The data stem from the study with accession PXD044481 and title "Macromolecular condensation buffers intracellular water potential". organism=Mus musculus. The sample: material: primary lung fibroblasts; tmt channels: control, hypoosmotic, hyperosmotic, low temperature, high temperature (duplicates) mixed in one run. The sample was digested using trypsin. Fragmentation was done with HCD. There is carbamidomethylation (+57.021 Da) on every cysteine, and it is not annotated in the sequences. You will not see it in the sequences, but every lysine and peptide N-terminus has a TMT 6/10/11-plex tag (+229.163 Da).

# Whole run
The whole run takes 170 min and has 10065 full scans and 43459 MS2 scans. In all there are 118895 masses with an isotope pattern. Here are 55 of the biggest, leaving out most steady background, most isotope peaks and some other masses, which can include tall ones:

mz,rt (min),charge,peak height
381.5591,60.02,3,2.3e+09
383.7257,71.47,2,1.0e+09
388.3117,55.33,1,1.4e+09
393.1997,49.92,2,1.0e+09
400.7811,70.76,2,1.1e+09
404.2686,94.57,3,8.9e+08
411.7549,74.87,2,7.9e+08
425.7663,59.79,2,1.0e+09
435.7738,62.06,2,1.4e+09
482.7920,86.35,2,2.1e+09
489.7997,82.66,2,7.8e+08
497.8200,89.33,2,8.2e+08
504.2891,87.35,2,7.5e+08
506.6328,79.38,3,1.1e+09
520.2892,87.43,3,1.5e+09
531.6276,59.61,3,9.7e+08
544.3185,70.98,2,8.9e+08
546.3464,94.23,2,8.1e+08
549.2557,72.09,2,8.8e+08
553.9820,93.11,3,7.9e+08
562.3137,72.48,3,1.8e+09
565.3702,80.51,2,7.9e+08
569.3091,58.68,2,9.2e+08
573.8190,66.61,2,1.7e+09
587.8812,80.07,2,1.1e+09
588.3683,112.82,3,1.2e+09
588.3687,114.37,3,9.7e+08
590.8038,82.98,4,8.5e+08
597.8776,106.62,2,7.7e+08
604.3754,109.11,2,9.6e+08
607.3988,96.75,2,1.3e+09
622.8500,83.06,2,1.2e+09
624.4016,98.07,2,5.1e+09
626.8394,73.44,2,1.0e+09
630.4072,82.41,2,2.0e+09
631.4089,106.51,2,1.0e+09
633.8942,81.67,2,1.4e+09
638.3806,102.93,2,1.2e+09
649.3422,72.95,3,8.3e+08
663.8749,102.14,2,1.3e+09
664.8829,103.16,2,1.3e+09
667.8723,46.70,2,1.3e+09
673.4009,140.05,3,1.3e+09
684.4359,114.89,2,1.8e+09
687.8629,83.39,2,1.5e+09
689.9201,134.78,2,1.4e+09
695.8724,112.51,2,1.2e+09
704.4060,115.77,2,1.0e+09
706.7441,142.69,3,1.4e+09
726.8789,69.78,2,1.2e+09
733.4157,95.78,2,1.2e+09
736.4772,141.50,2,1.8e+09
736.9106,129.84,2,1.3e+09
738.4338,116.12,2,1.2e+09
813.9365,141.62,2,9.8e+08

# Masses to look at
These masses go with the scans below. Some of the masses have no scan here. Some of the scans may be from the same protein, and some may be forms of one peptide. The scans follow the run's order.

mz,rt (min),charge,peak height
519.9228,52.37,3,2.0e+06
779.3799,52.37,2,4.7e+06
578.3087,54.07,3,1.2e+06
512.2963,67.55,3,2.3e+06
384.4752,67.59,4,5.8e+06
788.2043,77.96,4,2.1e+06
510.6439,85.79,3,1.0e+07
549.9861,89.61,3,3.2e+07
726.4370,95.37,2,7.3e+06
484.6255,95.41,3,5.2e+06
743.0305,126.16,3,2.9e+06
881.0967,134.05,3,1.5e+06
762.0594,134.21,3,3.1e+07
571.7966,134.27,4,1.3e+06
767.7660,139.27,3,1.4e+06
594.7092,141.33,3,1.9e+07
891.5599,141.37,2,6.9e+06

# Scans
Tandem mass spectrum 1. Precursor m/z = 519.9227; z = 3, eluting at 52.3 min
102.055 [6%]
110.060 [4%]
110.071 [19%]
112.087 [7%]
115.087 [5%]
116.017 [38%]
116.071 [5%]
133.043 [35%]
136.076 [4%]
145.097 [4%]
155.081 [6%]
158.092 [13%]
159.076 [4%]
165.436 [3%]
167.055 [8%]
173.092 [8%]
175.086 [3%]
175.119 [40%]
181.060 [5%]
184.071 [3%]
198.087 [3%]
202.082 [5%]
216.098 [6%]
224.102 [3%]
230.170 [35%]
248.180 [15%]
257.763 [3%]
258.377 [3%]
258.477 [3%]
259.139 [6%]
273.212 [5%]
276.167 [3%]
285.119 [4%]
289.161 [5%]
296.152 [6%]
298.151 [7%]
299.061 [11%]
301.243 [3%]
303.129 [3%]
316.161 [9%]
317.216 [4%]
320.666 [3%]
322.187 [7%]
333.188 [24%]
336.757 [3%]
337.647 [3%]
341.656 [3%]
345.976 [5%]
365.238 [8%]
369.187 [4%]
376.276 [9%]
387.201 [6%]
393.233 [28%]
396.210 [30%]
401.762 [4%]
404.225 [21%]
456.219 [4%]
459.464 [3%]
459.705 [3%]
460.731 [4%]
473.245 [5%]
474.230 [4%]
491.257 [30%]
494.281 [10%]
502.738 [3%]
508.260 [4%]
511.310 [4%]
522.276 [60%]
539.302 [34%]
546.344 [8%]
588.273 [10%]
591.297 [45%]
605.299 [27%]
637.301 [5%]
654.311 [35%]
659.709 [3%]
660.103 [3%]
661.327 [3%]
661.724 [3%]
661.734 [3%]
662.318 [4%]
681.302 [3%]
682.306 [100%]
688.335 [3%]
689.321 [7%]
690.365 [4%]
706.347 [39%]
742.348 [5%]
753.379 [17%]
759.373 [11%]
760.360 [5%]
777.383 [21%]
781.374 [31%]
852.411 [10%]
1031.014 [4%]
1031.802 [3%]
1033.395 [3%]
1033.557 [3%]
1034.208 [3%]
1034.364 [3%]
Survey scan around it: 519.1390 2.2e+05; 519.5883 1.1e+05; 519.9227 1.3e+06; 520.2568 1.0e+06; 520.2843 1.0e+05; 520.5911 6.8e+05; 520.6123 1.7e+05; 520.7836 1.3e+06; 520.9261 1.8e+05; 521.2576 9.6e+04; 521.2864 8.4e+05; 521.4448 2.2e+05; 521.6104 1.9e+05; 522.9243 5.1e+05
Potential peptides:
- YECVATNSAGTR 0.99
Peak identities: 175.119 [y1], 276.167 [y2], 333.188 [y3], 404.225 [y4], 491.257 [y5], 605.299 [y6], 706.347 [y7], 777.383 [y8], 393.233 [b1], 522.276 [b2], 682.306 [b3], 781.374 [b4], 852.411 [b5], 158.092 [y1-NH3], 259.139 [y2-NH3], 316.161 [y3-NH3], 387.201 [y4-NH3], 473.245 [y5-H2O], 474.230 [y5-NH3], 588.273 [y6-NH3], 688.335 [y7-H2O], 689.321 [y7-NH3], 759.373 [y8-H2O], 760.360 [y8-NH3], 365.238 [a1], 494.281 [a2], 654.311 [a3], 753.379 [a4], 145.097 [internal-AT-CO], 155.081 [internal-AT-H2O], 159.076 [internal-SA], 173.092 [internal-AT], 184.071 [internal-NS-H2O], 198.087 [internal-TN-H2O], 202.082 [internal-NS], 216.098 [internal-TN], 285.119 [internal-TNS-H2O], 303.129 [internal-TNS], 102.055 [Imm-E], 112.087 [Imm-R-NH3], 133.043 [Imm-C(cam)], 136.076 [Imm-Y], 230.170 [tag ion]

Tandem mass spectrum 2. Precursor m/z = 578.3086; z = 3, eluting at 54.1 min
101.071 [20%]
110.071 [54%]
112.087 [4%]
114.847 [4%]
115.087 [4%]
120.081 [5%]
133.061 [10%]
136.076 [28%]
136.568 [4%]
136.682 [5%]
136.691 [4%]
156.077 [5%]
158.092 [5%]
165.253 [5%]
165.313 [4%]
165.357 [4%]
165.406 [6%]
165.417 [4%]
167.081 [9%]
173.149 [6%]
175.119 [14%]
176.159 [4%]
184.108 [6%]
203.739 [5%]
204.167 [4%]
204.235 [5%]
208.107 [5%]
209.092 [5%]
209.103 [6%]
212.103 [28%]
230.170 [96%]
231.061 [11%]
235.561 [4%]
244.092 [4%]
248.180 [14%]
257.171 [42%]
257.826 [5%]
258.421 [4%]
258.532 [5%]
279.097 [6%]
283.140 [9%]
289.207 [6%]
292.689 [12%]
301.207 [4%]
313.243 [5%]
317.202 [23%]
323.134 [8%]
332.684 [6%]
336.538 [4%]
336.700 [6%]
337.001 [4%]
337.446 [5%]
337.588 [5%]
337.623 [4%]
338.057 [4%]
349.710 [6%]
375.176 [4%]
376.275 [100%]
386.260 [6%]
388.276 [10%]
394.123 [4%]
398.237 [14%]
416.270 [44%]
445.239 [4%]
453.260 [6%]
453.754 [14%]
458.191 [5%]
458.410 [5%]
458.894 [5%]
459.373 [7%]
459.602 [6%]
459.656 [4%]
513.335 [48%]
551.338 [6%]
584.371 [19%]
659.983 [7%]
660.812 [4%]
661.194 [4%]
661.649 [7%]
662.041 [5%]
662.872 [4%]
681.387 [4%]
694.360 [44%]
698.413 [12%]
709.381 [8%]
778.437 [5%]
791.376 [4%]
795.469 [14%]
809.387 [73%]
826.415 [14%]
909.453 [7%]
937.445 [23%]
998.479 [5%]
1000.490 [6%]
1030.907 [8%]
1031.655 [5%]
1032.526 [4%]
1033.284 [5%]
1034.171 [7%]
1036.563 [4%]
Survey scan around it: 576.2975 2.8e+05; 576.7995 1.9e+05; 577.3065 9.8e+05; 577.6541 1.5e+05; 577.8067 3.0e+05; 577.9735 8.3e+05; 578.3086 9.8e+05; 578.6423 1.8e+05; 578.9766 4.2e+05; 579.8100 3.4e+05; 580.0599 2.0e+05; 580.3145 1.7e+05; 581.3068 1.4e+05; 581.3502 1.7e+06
Potential peptides:
- SVYDDQPNAHK isolated at M+1 0.90
Peak identities: 376.275 [y1], 513.335 [y2], 257.171 [y2++], 584.371 [y3], 292.689 [y3++], 698.413 [y4], 349.710 [y4++], 795.469 [y5], 398.237 [y5++], 317.202 [b1], 416.270 [b2], 694.360 [b4], 809.387 [b5], 937.445 [b6], 681.387 [y4-NH3], 778.437 [y5-NH3], 453.754 [y6-NH3++], 791.376 [b5-H2O], 289.207 [a1], 388.276 [a2], 551.338 [a3], 909.453 [a6], 184.108 [internal-PN-CO], 209.103 [internal-AH], 212.103 [internal-PN], 231.061 [internal-DD], 244.092 [internal-DQ], 279.097 [internal-YD], 283.140 [internal-PNA], 394.123 [internal-YDD], 101.071 [Imm-Q], 110.071 [Imm-H], 136.076 [Imm-Y], 230.170 [tag ion]

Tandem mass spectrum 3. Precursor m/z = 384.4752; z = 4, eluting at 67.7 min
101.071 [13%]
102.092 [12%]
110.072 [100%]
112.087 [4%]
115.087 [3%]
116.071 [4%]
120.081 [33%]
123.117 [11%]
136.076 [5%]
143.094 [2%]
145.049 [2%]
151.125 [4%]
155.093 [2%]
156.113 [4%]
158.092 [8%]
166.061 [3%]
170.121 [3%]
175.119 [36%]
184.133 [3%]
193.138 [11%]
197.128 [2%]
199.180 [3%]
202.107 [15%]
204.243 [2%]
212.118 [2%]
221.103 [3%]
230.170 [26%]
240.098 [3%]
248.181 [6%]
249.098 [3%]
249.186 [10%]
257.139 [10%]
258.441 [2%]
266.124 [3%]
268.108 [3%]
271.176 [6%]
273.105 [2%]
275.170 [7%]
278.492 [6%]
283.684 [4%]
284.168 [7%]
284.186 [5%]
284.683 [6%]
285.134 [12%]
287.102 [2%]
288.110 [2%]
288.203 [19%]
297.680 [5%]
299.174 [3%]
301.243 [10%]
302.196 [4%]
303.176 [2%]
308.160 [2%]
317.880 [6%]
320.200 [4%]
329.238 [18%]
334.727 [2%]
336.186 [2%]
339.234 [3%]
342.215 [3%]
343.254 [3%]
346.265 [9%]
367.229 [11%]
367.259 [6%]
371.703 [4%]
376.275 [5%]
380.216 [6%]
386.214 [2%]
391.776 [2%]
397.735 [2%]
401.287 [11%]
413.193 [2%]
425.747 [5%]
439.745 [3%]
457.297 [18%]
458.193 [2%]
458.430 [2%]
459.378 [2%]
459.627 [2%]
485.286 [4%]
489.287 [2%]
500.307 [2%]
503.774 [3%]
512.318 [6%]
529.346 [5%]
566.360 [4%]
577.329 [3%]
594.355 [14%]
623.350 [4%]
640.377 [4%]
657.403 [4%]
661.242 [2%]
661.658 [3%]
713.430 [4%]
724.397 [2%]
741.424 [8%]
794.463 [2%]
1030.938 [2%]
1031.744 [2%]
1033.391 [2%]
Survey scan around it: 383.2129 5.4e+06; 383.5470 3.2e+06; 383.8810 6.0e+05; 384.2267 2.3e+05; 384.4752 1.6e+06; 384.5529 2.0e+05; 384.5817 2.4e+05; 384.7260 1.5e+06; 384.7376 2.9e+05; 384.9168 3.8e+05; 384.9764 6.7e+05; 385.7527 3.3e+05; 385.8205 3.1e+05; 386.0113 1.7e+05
Potential peptides:
- VQHFHQQLLR 0.99
Peak identities: 175.119 [y1], 288.203 [y2], 401.287 [y3], 529.346 [y4], 657.403 [y5], 794.463 [y6], 397.735 [y6++], 329.238 [b1], 457.297 [b2], 594.355 [b3], 297.680 [b3++], 741.424 [b4], 439.745 [b5++], 503.774 [b6++], 336.186 [b6+++], 158.092 [y1-NH3], 271.176 [y2-NH3], 512.318 [y4-NH3], 640.377 [y5-NH3], 577.329 [b3-NH3], 724.397 [b4-NH3], 301.243 [a1], 566.360 [a3], 713.430 [a4], 380.216 [prec-NH3++++], 257.139 [internal-HF-CO], 266.124 [internal-QH], 285.134 [internal-HF], 413.193 [internal-QHF], 101.071 [Imm-Q], 110.072 [Imm-H], 112.087 [Imm-R-NH3], 120.081 [Imm-F], 230.170 [tag ion]

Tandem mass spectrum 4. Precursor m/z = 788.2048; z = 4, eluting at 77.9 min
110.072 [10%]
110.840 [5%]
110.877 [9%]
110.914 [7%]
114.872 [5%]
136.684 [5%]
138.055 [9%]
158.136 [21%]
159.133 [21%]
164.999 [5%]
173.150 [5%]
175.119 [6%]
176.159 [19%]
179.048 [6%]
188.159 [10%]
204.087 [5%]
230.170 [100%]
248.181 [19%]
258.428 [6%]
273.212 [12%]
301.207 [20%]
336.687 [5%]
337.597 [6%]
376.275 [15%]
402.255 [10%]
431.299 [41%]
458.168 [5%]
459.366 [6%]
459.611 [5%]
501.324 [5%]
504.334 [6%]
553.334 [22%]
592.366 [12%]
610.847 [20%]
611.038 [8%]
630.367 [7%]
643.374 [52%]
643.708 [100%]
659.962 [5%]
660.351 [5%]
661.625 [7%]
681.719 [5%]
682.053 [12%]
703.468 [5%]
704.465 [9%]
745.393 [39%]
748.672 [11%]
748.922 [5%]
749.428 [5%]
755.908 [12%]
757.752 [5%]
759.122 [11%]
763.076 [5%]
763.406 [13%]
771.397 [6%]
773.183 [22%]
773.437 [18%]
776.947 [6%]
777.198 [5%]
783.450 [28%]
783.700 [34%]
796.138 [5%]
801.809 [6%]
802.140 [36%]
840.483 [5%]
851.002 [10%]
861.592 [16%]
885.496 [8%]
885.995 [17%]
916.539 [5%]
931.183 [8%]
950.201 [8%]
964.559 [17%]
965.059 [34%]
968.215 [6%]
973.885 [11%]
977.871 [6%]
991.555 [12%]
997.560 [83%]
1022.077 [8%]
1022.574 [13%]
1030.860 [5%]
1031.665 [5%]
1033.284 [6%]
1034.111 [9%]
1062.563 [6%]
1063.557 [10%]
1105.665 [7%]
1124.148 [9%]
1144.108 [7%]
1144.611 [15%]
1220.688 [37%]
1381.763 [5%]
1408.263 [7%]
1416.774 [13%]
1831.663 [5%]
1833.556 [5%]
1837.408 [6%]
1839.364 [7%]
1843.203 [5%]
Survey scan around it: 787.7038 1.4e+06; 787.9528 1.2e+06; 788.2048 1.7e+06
Potential peptides: none found

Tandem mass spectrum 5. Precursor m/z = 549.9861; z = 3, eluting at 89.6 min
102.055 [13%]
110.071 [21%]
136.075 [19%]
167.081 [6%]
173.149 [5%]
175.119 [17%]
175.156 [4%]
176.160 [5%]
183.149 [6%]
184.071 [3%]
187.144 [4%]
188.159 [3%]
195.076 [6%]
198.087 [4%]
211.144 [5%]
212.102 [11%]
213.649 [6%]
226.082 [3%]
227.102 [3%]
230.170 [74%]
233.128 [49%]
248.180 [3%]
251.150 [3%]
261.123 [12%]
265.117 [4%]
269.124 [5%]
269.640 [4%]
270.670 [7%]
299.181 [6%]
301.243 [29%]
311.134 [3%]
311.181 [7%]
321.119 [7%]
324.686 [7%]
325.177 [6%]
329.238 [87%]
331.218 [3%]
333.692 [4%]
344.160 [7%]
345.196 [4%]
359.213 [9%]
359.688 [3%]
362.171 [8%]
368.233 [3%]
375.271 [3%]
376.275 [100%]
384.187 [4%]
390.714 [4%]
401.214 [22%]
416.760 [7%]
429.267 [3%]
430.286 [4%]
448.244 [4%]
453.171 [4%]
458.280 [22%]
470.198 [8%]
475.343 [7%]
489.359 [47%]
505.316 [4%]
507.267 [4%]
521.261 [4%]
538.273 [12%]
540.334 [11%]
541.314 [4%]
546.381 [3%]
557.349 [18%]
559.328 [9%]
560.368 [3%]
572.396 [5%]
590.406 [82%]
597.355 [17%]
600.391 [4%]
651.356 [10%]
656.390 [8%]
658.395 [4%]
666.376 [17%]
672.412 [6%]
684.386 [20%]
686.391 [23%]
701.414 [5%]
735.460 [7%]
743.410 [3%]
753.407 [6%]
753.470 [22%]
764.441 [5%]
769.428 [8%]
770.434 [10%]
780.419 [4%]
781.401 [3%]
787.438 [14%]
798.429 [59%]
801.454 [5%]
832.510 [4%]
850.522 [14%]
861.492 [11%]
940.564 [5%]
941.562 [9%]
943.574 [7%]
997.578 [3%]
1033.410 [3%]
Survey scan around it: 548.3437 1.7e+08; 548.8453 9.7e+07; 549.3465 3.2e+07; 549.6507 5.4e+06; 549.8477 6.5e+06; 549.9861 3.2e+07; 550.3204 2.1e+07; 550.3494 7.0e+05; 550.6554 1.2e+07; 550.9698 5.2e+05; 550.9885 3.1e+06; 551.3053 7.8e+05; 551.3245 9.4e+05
Potential peptides:
- VPNGSNPYTLK 0.99
Peak identities: 376.275 [y1], 489.359 [y2], 590.406 [y3], 753.470 [y4], 850.522 [y5], 329.238 [b1], 540.334 [b3], 597.355 [b4], 684.386 [b5], 798.429 [b6], 572.396 [y3-H2O], 735.460 [y4-H2O], 368.233 [y4-H2O++], 832.510 [y5-H2O], 416.760 [y5-H2O++], 651.356 [y10-H2O++], 666.376 [b5-H2O], 780.419 [b6-H2O], 781.401 [b6-NH3], 301.243 [a1], 656.390 [a5], 770.434 [a6], 212.102 [internal-PN], 233.128 [internal-PY-CO], 261.123 [internal-PY], 265.117 [internal-YT], 269.124 [internal-PNG], 344.160 [internal-PYT-H2O], 362.171 [internal-PYT], 470.198 [internal-PNGSN], 136.075 [Imm-Y], 230.170 [tag ion]
Likely co-fragmented peptide: EVVETPLLHPER/3 at m/z 549.98, with 175.119 [y1], 401.214 [y3], 458.280 [b2], 538.273 [y4], 557.349 [b3], 686.391 [b4], 764.441 [y6], 787.438 [b5], 861.492 [y7], 997.578 [b7]

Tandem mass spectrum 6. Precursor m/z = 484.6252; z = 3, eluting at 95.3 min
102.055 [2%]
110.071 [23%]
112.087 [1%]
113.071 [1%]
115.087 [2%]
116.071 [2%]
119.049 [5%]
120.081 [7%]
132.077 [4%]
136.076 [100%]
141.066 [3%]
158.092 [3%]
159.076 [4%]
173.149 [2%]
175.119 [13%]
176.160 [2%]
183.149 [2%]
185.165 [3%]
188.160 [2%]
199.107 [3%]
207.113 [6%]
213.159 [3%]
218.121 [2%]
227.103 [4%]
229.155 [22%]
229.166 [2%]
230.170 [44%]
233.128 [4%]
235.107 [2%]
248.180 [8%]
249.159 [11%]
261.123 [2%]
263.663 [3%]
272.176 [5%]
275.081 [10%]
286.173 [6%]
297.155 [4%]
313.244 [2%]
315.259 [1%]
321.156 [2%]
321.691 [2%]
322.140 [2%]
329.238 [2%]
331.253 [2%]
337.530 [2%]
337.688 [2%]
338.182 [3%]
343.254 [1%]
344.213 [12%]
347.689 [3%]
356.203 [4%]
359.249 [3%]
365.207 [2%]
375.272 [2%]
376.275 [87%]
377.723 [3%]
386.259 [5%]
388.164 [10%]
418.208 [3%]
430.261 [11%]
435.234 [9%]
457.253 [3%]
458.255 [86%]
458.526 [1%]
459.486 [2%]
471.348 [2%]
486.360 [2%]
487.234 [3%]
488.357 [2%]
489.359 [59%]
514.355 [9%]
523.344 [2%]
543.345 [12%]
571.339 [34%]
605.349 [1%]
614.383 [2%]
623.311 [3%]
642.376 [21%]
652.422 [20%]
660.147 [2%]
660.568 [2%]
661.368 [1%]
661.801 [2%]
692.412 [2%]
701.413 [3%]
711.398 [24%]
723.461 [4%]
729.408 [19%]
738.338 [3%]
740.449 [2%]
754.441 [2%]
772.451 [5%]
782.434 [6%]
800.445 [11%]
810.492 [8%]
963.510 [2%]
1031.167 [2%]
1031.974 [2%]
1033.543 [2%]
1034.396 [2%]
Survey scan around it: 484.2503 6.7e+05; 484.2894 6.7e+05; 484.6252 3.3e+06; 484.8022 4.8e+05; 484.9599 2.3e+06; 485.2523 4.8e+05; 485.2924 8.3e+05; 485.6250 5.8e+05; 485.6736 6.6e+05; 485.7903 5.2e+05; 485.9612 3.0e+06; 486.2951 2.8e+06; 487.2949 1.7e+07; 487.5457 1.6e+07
Potential peptides:
- NNLASAYLK 0.99
Peak identities: 376.275 [y1], 489.359 [y2], 652.422 [y3], 723.461 [y4], 810.492 [y5], 344.213 [b1], 458.255 [b2], 571.339 [b3], 642.376 [b4], 729.408 [b5], 800.445 [b6], 963.510 [b7], 359.249 [y1-NH3], 471.348 [y2-H2O], 711.398 [b5-H2O], 782.434 [b6-H2O], 430.261 [a2], 543.345 [a3], 614.383 [a4], 701.413 [a5], 772.451 [a6], 141.066 [internal-AS-H2O], 159.076 [internal-AS], 207.113 [internal-AY-CO], 235.107 [internal-AY], 322.140 [internal-SAY], 136.076 [Imm-Y], 230.170 [tag ion]

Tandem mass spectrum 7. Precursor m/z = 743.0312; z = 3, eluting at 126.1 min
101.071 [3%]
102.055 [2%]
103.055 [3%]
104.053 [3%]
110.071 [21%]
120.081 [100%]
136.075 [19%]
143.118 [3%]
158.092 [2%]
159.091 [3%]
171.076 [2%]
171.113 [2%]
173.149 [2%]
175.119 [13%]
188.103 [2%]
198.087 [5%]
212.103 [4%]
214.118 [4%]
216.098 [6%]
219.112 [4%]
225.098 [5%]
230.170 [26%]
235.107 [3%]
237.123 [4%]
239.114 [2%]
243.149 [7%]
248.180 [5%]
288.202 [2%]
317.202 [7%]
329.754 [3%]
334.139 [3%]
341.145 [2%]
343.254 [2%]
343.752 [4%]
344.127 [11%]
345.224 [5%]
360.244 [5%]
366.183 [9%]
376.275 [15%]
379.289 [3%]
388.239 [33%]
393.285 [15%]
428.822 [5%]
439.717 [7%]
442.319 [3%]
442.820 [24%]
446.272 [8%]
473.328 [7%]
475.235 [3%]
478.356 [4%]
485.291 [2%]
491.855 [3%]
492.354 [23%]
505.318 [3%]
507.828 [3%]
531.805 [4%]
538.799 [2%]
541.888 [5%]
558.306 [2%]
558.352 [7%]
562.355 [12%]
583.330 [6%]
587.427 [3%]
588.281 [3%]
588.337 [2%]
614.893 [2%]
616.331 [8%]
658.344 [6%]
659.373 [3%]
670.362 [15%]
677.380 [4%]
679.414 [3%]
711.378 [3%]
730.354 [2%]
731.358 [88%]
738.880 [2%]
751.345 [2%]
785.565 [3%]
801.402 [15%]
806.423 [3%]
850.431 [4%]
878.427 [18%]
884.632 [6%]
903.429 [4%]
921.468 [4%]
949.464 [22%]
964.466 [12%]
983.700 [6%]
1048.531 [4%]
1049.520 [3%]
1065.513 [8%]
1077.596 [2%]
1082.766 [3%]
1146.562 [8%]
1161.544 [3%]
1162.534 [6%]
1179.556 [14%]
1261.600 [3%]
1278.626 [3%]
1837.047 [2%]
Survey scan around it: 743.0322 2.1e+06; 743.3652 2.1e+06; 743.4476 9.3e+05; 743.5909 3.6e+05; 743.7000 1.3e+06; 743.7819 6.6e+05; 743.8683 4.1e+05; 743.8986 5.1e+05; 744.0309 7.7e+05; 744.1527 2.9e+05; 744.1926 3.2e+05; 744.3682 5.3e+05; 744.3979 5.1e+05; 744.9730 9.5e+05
Potential peptides:
- SAPMDFAVNTYMSHTGIR 0.99
Peak identities: 175.119 [y1], 288.202 [y2], 345.224 [y3], 446.272 [y4], 583.330 [y5], 670.362 [y6], 801.402 [y7], 964.466 [y8], 1065.513 [y9], 1179.556 [y10], 1278.626 [y11], 317.202 [b1], 388.239 [b2], 485.291 [b3], 616.331 [b4], 731.358 [b5], 878.427 [b6], 949.464 [b7], 1048.531 [b8], 158.092 [y1-NH3], 1161.544 [y10-H2O], 1162.534 [y10-NH3], 1261.600 [y11-NH3], 360.244 [a2], 588.337 [a4], 850.431 [a6], 921.468 [a7], 143.118 [internal-AV-CO], 171.113 [internal-AV], 188.103 [internal-NT-CO], 198.087 [internal-NT-H2O], 214.118 [internal-VN], 216.098 [internal-NT], 219.112 [internal-FA], 225.098 [internal-SH], 239.114 [internal-HT], 334.139 [internal-DFA], 344.127 [internal-PMD], 104.053 [Imm-M], 110.071 [Imm-H], 120.081 [Imm-F], 136.075 [Imm-Y], 230.170 [tag ion]

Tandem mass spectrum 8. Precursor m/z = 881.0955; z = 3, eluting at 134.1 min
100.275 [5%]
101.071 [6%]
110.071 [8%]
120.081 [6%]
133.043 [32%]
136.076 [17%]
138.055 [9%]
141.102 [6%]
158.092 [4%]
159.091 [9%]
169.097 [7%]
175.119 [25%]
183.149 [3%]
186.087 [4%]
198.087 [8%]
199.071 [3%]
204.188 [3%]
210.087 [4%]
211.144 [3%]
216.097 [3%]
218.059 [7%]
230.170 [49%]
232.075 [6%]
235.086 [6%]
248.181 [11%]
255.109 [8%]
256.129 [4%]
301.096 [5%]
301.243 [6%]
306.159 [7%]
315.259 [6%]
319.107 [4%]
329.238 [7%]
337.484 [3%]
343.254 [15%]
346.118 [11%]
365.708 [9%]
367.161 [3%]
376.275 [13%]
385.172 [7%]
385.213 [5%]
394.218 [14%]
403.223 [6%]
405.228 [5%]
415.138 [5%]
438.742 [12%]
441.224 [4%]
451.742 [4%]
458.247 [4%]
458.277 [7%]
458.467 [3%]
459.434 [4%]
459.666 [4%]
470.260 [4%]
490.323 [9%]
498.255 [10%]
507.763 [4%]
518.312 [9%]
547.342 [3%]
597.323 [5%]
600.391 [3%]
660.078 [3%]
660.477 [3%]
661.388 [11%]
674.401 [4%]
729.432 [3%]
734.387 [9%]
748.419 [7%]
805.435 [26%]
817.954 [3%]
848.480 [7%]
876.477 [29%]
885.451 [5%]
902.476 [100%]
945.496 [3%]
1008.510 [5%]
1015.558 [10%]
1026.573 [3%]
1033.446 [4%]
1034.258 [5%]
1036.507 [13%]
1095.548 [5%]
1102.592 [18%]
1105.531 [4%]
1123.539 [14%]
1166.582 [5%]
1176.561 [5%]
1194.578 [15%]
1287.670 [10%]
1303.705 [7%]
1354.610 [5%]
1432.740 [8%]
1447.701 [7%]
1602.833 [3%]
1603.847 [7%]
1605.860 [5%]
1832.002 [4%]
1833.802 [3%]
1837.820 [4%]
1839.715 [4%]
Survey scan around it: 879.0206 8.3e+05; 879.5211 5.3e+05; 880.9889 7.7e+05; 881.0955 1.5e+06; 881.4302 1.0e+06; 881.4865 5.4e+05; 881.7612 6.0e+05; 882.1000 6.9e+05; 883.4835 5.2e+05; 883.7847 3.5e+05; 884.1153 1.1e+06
Potential peptides:
- LFGNSGACSACGQSIPASELVMR 0.99
Peak identities: 175.119 [y1], 306.159 [y2], 405.228 [y3], 518.312 [y4], 734.387 [y6], 902.476 [y8], 451.742 [y8++], 1015.558 [y9], 1102.592 [y10], 1287.670 [y12], 1447.701 [y13], 343.254 [b1], 490.323 [b2], 547.342 [b3], 661.388 [b4], 748.419 [b5], 805.435 [b6], 876.477 [b7], 1036.507 [b8], 1123.539 [b9], 1194.578 [b10], 1354.610 [b11], 158.092 [y1-NH3], 885.451 [y8-NH3], 1105.531 [b9-H2O], 1176.561 [b10-H2O], 315.259 [a1], 848.480 [a7], 1008.510 [a8], 1095.548 [a9], 1166.582 [a10], 141.102 [internal-PA-CO], 169.097 [internal-PA], 183.149 [internal-IP-CO], 186.087 [internal-GQ], 198.087 [internal-QS-H2O], 211.144 [internal-IP], 216.097 [internal-QS], 218.059 [internal-CG], 232.075 [internal-AC], 256.129 [internal-PAS], 301.096 [internal-ACS-H2O], 319.107 [internal-ACS], 346.118 [internal-CGQ], 385.172 [internal-PASE], 498.255 [internal-PASEL], 597.323 [internal-PASELV], 101.071 [Imm-Q], 120.081 [Imm-F], 133.043 [Imm-C(cam)], 230.170 [tag ion]

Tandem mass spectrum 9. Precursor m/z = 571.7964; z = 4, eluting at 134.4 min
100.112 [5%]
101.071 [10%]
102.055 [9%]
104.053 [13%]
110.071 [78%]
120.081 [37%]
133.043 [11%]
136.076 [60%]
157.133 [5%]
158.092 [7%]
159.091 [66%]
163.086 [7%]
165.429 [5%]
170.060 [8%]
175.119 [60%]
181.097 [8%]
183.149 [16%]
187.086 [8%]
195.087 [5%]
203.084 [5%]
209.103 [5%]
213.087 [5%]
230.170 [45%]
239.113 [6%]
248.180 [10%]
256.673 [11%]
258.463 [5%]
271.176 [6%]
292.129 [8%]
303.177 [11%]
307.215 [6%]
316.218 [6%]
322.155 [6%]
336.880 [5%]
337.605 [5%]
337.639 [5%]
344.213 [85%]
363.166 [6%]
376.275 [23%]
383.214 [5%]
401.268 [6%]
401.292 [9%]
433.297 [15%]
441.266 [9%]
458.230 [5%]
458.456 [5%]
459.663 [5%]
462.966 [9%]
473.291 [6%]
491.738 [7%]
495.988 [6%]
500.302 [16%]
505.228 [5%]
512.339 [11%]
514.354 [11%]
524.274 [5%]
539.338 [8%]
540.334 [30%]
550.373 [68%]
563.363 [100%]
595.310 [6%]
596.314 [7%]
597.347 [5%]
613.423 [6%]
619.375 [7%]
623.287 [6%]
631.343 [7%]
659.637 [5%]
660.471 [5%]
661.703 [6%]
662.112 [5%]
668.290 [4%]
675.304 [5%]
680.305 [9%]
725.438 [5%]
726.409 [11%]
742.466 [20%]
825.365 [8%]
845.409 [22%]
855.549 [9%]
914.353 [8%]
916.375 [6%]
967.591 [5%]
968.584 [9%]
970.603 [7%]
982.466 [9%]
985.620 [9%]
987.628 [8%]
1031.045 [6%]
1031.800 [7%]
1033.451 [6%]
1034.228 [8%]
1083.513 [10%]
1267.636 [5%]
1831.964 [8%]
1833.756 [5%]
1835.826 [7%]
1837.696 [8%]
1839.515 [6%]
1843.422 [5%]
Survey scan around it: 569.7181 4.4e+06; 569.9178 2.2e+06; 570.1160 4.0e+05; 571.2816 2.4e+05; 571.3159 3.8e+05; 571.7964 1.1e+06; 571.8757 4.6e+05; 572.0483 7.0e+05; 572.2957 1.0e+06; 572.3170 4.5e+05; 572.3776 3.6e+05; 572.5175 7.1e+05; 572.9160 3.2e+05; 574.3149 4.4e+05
Potential peptides:
- NPVWYQALTHGLNEEQR 0.99
Peak identities: 175.119 [y1], 303.177 [y2], 675.304 [y5], 845.409 [y7], 982.466 [y8], 491.738 [y8++], 1083.513 [y9], 1267.636 [y11], 344.213 [b1], 441.266 [b2], 540.334 [b3], 726.409 [b4], 158.092 [y1-NH3], 316.218 [a1], 512.339 [a3], 363.166 [internal-YQA], 101.071 [Imm-Q], 102.055 [Imm-E], 110.071 [Imm-H], 136.076 [Imm-Y], 159.091 [Imm-W], 230.170 [tag ion]

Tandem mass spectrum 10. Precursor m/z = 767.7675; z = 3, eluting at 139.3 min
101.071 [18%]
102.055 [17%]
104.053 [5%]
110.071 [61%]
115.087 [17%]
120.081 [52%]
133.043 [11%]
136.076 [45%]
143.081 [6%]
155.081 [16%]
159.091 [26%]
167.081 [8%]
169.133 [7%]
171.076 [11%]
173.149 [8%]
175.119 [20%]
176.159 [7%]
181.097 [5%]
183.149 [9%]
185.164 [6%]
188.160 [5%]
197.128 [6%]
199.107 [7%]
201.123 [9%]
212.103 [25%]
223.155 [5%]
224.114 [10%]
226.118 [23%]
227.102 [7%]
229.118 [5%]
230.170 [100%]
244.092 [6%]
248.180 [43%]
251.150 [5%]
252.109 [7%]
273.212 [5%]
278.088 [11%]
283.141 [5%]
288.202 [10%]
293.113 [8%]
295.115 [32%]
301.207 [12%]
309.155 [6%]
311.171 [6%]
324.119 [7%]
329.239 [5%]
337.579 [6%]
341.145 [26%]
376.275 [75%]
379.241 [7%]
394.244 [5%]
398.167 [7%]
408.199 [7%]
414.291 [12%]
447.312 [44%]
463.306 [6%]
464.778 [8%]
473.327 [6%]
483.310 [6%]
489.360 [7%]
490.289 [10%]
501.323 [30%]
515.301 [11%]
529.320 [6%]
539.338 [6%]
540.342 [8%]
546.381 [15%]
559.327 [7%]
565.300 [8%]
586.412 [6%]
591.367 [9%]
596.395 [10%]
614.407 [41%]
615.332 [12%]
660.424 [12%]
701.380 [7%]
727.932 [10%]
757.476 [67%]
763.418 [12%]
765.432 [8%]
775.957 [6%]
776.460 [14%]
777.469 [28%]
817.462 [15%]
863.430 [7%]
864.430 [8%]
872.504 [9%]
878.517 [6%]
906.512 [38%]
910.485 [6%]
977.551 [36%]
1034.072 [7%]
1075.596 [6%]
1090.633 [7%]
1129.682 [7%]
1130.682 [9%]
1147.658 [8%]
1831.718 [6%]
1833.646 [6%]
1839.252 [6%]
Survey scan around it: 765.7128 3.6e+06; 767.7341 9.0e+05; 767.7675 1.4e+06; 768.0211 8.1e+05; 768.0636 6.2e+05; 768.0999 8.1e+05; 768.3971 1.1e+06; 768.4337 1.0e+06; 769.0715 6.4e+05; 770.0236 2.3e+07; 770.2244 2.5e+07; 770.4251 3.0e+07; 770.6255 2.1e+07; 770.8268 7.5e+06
Potential peptides:
- ALSIYEALGGPQDPNVAK 0.99
Peak identities: 376.275 [y1], 447.312 [y2], 546.381 [y3], 660.424 [y4], 757.476 [y5], 379.241 [y5++], 872.504 [y6], 301.207 [b1], 414.291 [b2], 501.323 [b3], 614.407 [b4], 777.469 [b5], 906.512 [b6], 977.551 [b7], 1090.633 [b8], 1147.658 [b9], 483.310 [b3-H2O], 596.395 [b4-H2O], 273.212 [a1], 473.327 [a3], 586.412 [a4], 878.517 [a6], 212.103 [internal-GGP], 283.141 [internal-GPQ], 311.171 [internal-PNV], 341.145 [internal-PQD], 398.167 [internal-GPQD], 101.071 [Imm-Q], 102.055 [Imm-E], 136.076 [Imm-Y], 230.170 [tag ion]

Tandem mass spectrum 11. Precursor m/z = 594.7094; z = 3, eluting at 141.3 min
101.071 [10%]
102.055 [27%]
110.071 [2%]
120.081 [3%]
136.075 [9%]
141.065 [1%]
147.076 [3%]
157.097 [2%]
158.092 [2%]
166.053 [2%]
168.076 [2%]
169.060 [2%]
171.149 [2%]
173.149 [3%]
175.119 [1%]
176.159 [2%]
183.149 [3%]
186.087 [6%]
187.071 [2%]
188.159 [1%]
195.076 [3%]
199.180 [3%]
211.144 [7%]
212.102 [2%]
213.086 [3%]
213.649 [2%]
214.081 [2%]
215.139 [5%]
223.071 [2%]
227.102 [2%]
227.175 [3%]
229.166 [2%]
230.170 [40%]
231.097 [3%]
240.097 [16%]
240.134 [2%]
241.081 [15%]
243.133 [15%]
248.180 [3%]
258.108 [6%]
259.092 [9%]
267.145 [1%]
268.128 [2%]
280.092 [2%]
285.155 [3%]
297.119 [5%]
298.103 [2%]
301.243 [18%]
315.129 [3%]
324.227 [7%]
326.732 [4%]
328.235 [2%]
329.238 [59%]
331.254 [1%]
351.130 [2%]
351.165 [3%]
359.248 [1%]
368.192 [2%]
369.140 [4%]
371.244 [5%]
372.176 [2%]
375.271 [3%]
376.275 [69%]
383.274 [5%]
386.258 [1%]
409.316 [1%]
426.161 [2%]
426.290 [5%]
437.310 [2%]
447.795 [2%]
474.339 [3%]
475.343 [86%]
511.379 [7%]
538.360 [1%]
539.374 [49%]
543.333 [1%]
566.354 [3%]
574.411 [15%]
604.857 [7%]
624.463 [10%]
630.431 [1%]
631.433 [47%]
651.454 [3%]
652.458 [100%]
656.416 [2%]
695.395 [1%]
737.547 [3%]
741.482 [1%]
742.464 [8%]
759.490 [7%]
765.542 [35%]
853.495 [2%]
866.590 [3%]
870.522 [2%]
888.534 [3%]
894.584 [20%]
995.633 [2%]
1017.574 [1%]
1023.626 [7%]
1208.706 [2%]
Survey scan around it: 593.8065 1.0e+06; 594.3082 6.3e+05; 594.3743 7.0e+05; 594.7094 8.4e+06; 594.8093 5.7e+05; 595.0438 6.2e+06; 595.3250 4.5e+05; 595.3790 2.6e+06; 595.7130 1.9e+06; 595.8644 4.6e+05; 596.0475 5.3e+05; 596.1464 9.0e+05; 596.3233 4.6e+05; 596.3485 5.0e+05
Potential peptides:
- VPLLLEEQGVVK 0.99
Peak identities: 376.275 [y1], 475.343 [y2], 574.411 [y3], 631.433 [y4], 759.490 [y5], 888.534 [y6], 1017.574 [y7], 329.238 [b1], 426.290 [b2], 539.374 [b3], 652.458 [b4], 765.542 [b5], 894.584 [b6], 1023.626 [b7], 1208.706 [b9], 359.248 [y1-NH3], 742.464 [y5-NH3], 870.522 [y6-H2O], 301.243 [a1], 511.379 [a3], 624.463 [a4], 737.547 [a5], 866.590 [a6], 995.633 [a7], 157.097 [internal-GV], 158.092 [internal-QG-CO], 183.149 [internal-PL-CO], 186.087 [internal-QG], 199.180 [internal-LL-CO], 211.144 [internal-PL], 215.139 [internal-LE-CO], 227.175 [internal-LL], 231.097 [internal-EE-CO], 240.097 [internal-EQ-H2O], 241.081 [internal-EE-H2O], 243.133 [internal-LE], 258.108 [internal-EQ], 259.092 [internal-EE], 285.155 [internal-QGV], 297.119 [internal-EQG-H2O], 315.129 [internal-EQG], 324.227 [internal-PLL], 372.176 [internal-LEE], 437.310 [internal-PLLL], 566.354 [internal-PLLLE], 695.395 [internal-PLLLEE], 101.071 [Imm-Q], 102.055 [Imm-E], 230.170 [tag ion]

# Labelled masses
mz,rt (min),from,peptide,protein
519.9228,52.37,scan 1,YECVATNSAGTR,Ptprf (or a close relative)
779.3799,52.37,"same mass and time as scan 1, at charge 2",YECVATNSAGTR,Ptprf (or a close relative)
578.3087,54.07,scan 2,SVYDDQPNAHK isolated at M+1,-
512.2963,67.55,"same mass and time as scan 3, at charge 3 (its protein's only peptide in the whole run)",VQHFHQQLLR,Mcm3ap (rests on one peptide)
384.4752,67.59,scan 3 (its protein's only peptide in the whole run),VQHFHQQLLR,Mcm3ap (rests on one peptide)
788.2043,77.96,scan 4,not assigned,-
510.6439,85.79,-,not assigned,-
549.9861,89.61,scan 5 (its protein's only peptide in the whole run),VPNGSNPYTLK,Hnrnpll (rests on one peptide)
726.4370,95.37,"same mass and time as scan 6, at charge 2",NNLASAYLK,Klc3
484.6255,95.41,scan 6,NNLASAYLK,Klc3
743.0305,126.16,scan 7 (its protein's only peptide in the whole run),SAPMDFAVNTYMSHTGIR,Arhgef11 (rests on one peptide)
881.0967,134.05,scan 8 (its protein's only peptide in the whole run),LFGNSGACSACGQSIPASELVMR,Lmo4 (rests on one peptide)
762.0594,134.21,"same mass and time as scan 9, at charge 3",NPVWYQALTHGLNEEQR,Ipo7
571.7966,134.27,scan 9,NPVWYQALTHGLNEEQR,Ipo7
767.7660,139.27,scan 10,ALSIYEALGGPQDPNVAK,Klc3
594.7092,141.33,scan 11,VPLLLEEQGVVK,Ctps2
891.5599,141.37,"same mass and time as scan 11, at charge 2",VPLLLEEQGVVK,Ctps2

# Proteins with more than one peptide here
- Scans 6 and 10: 2 peptides of Kinesin light chain 3 (Klc3, Q91W40). These scans cover residues 359-376 and 379-387 of its 508 residues.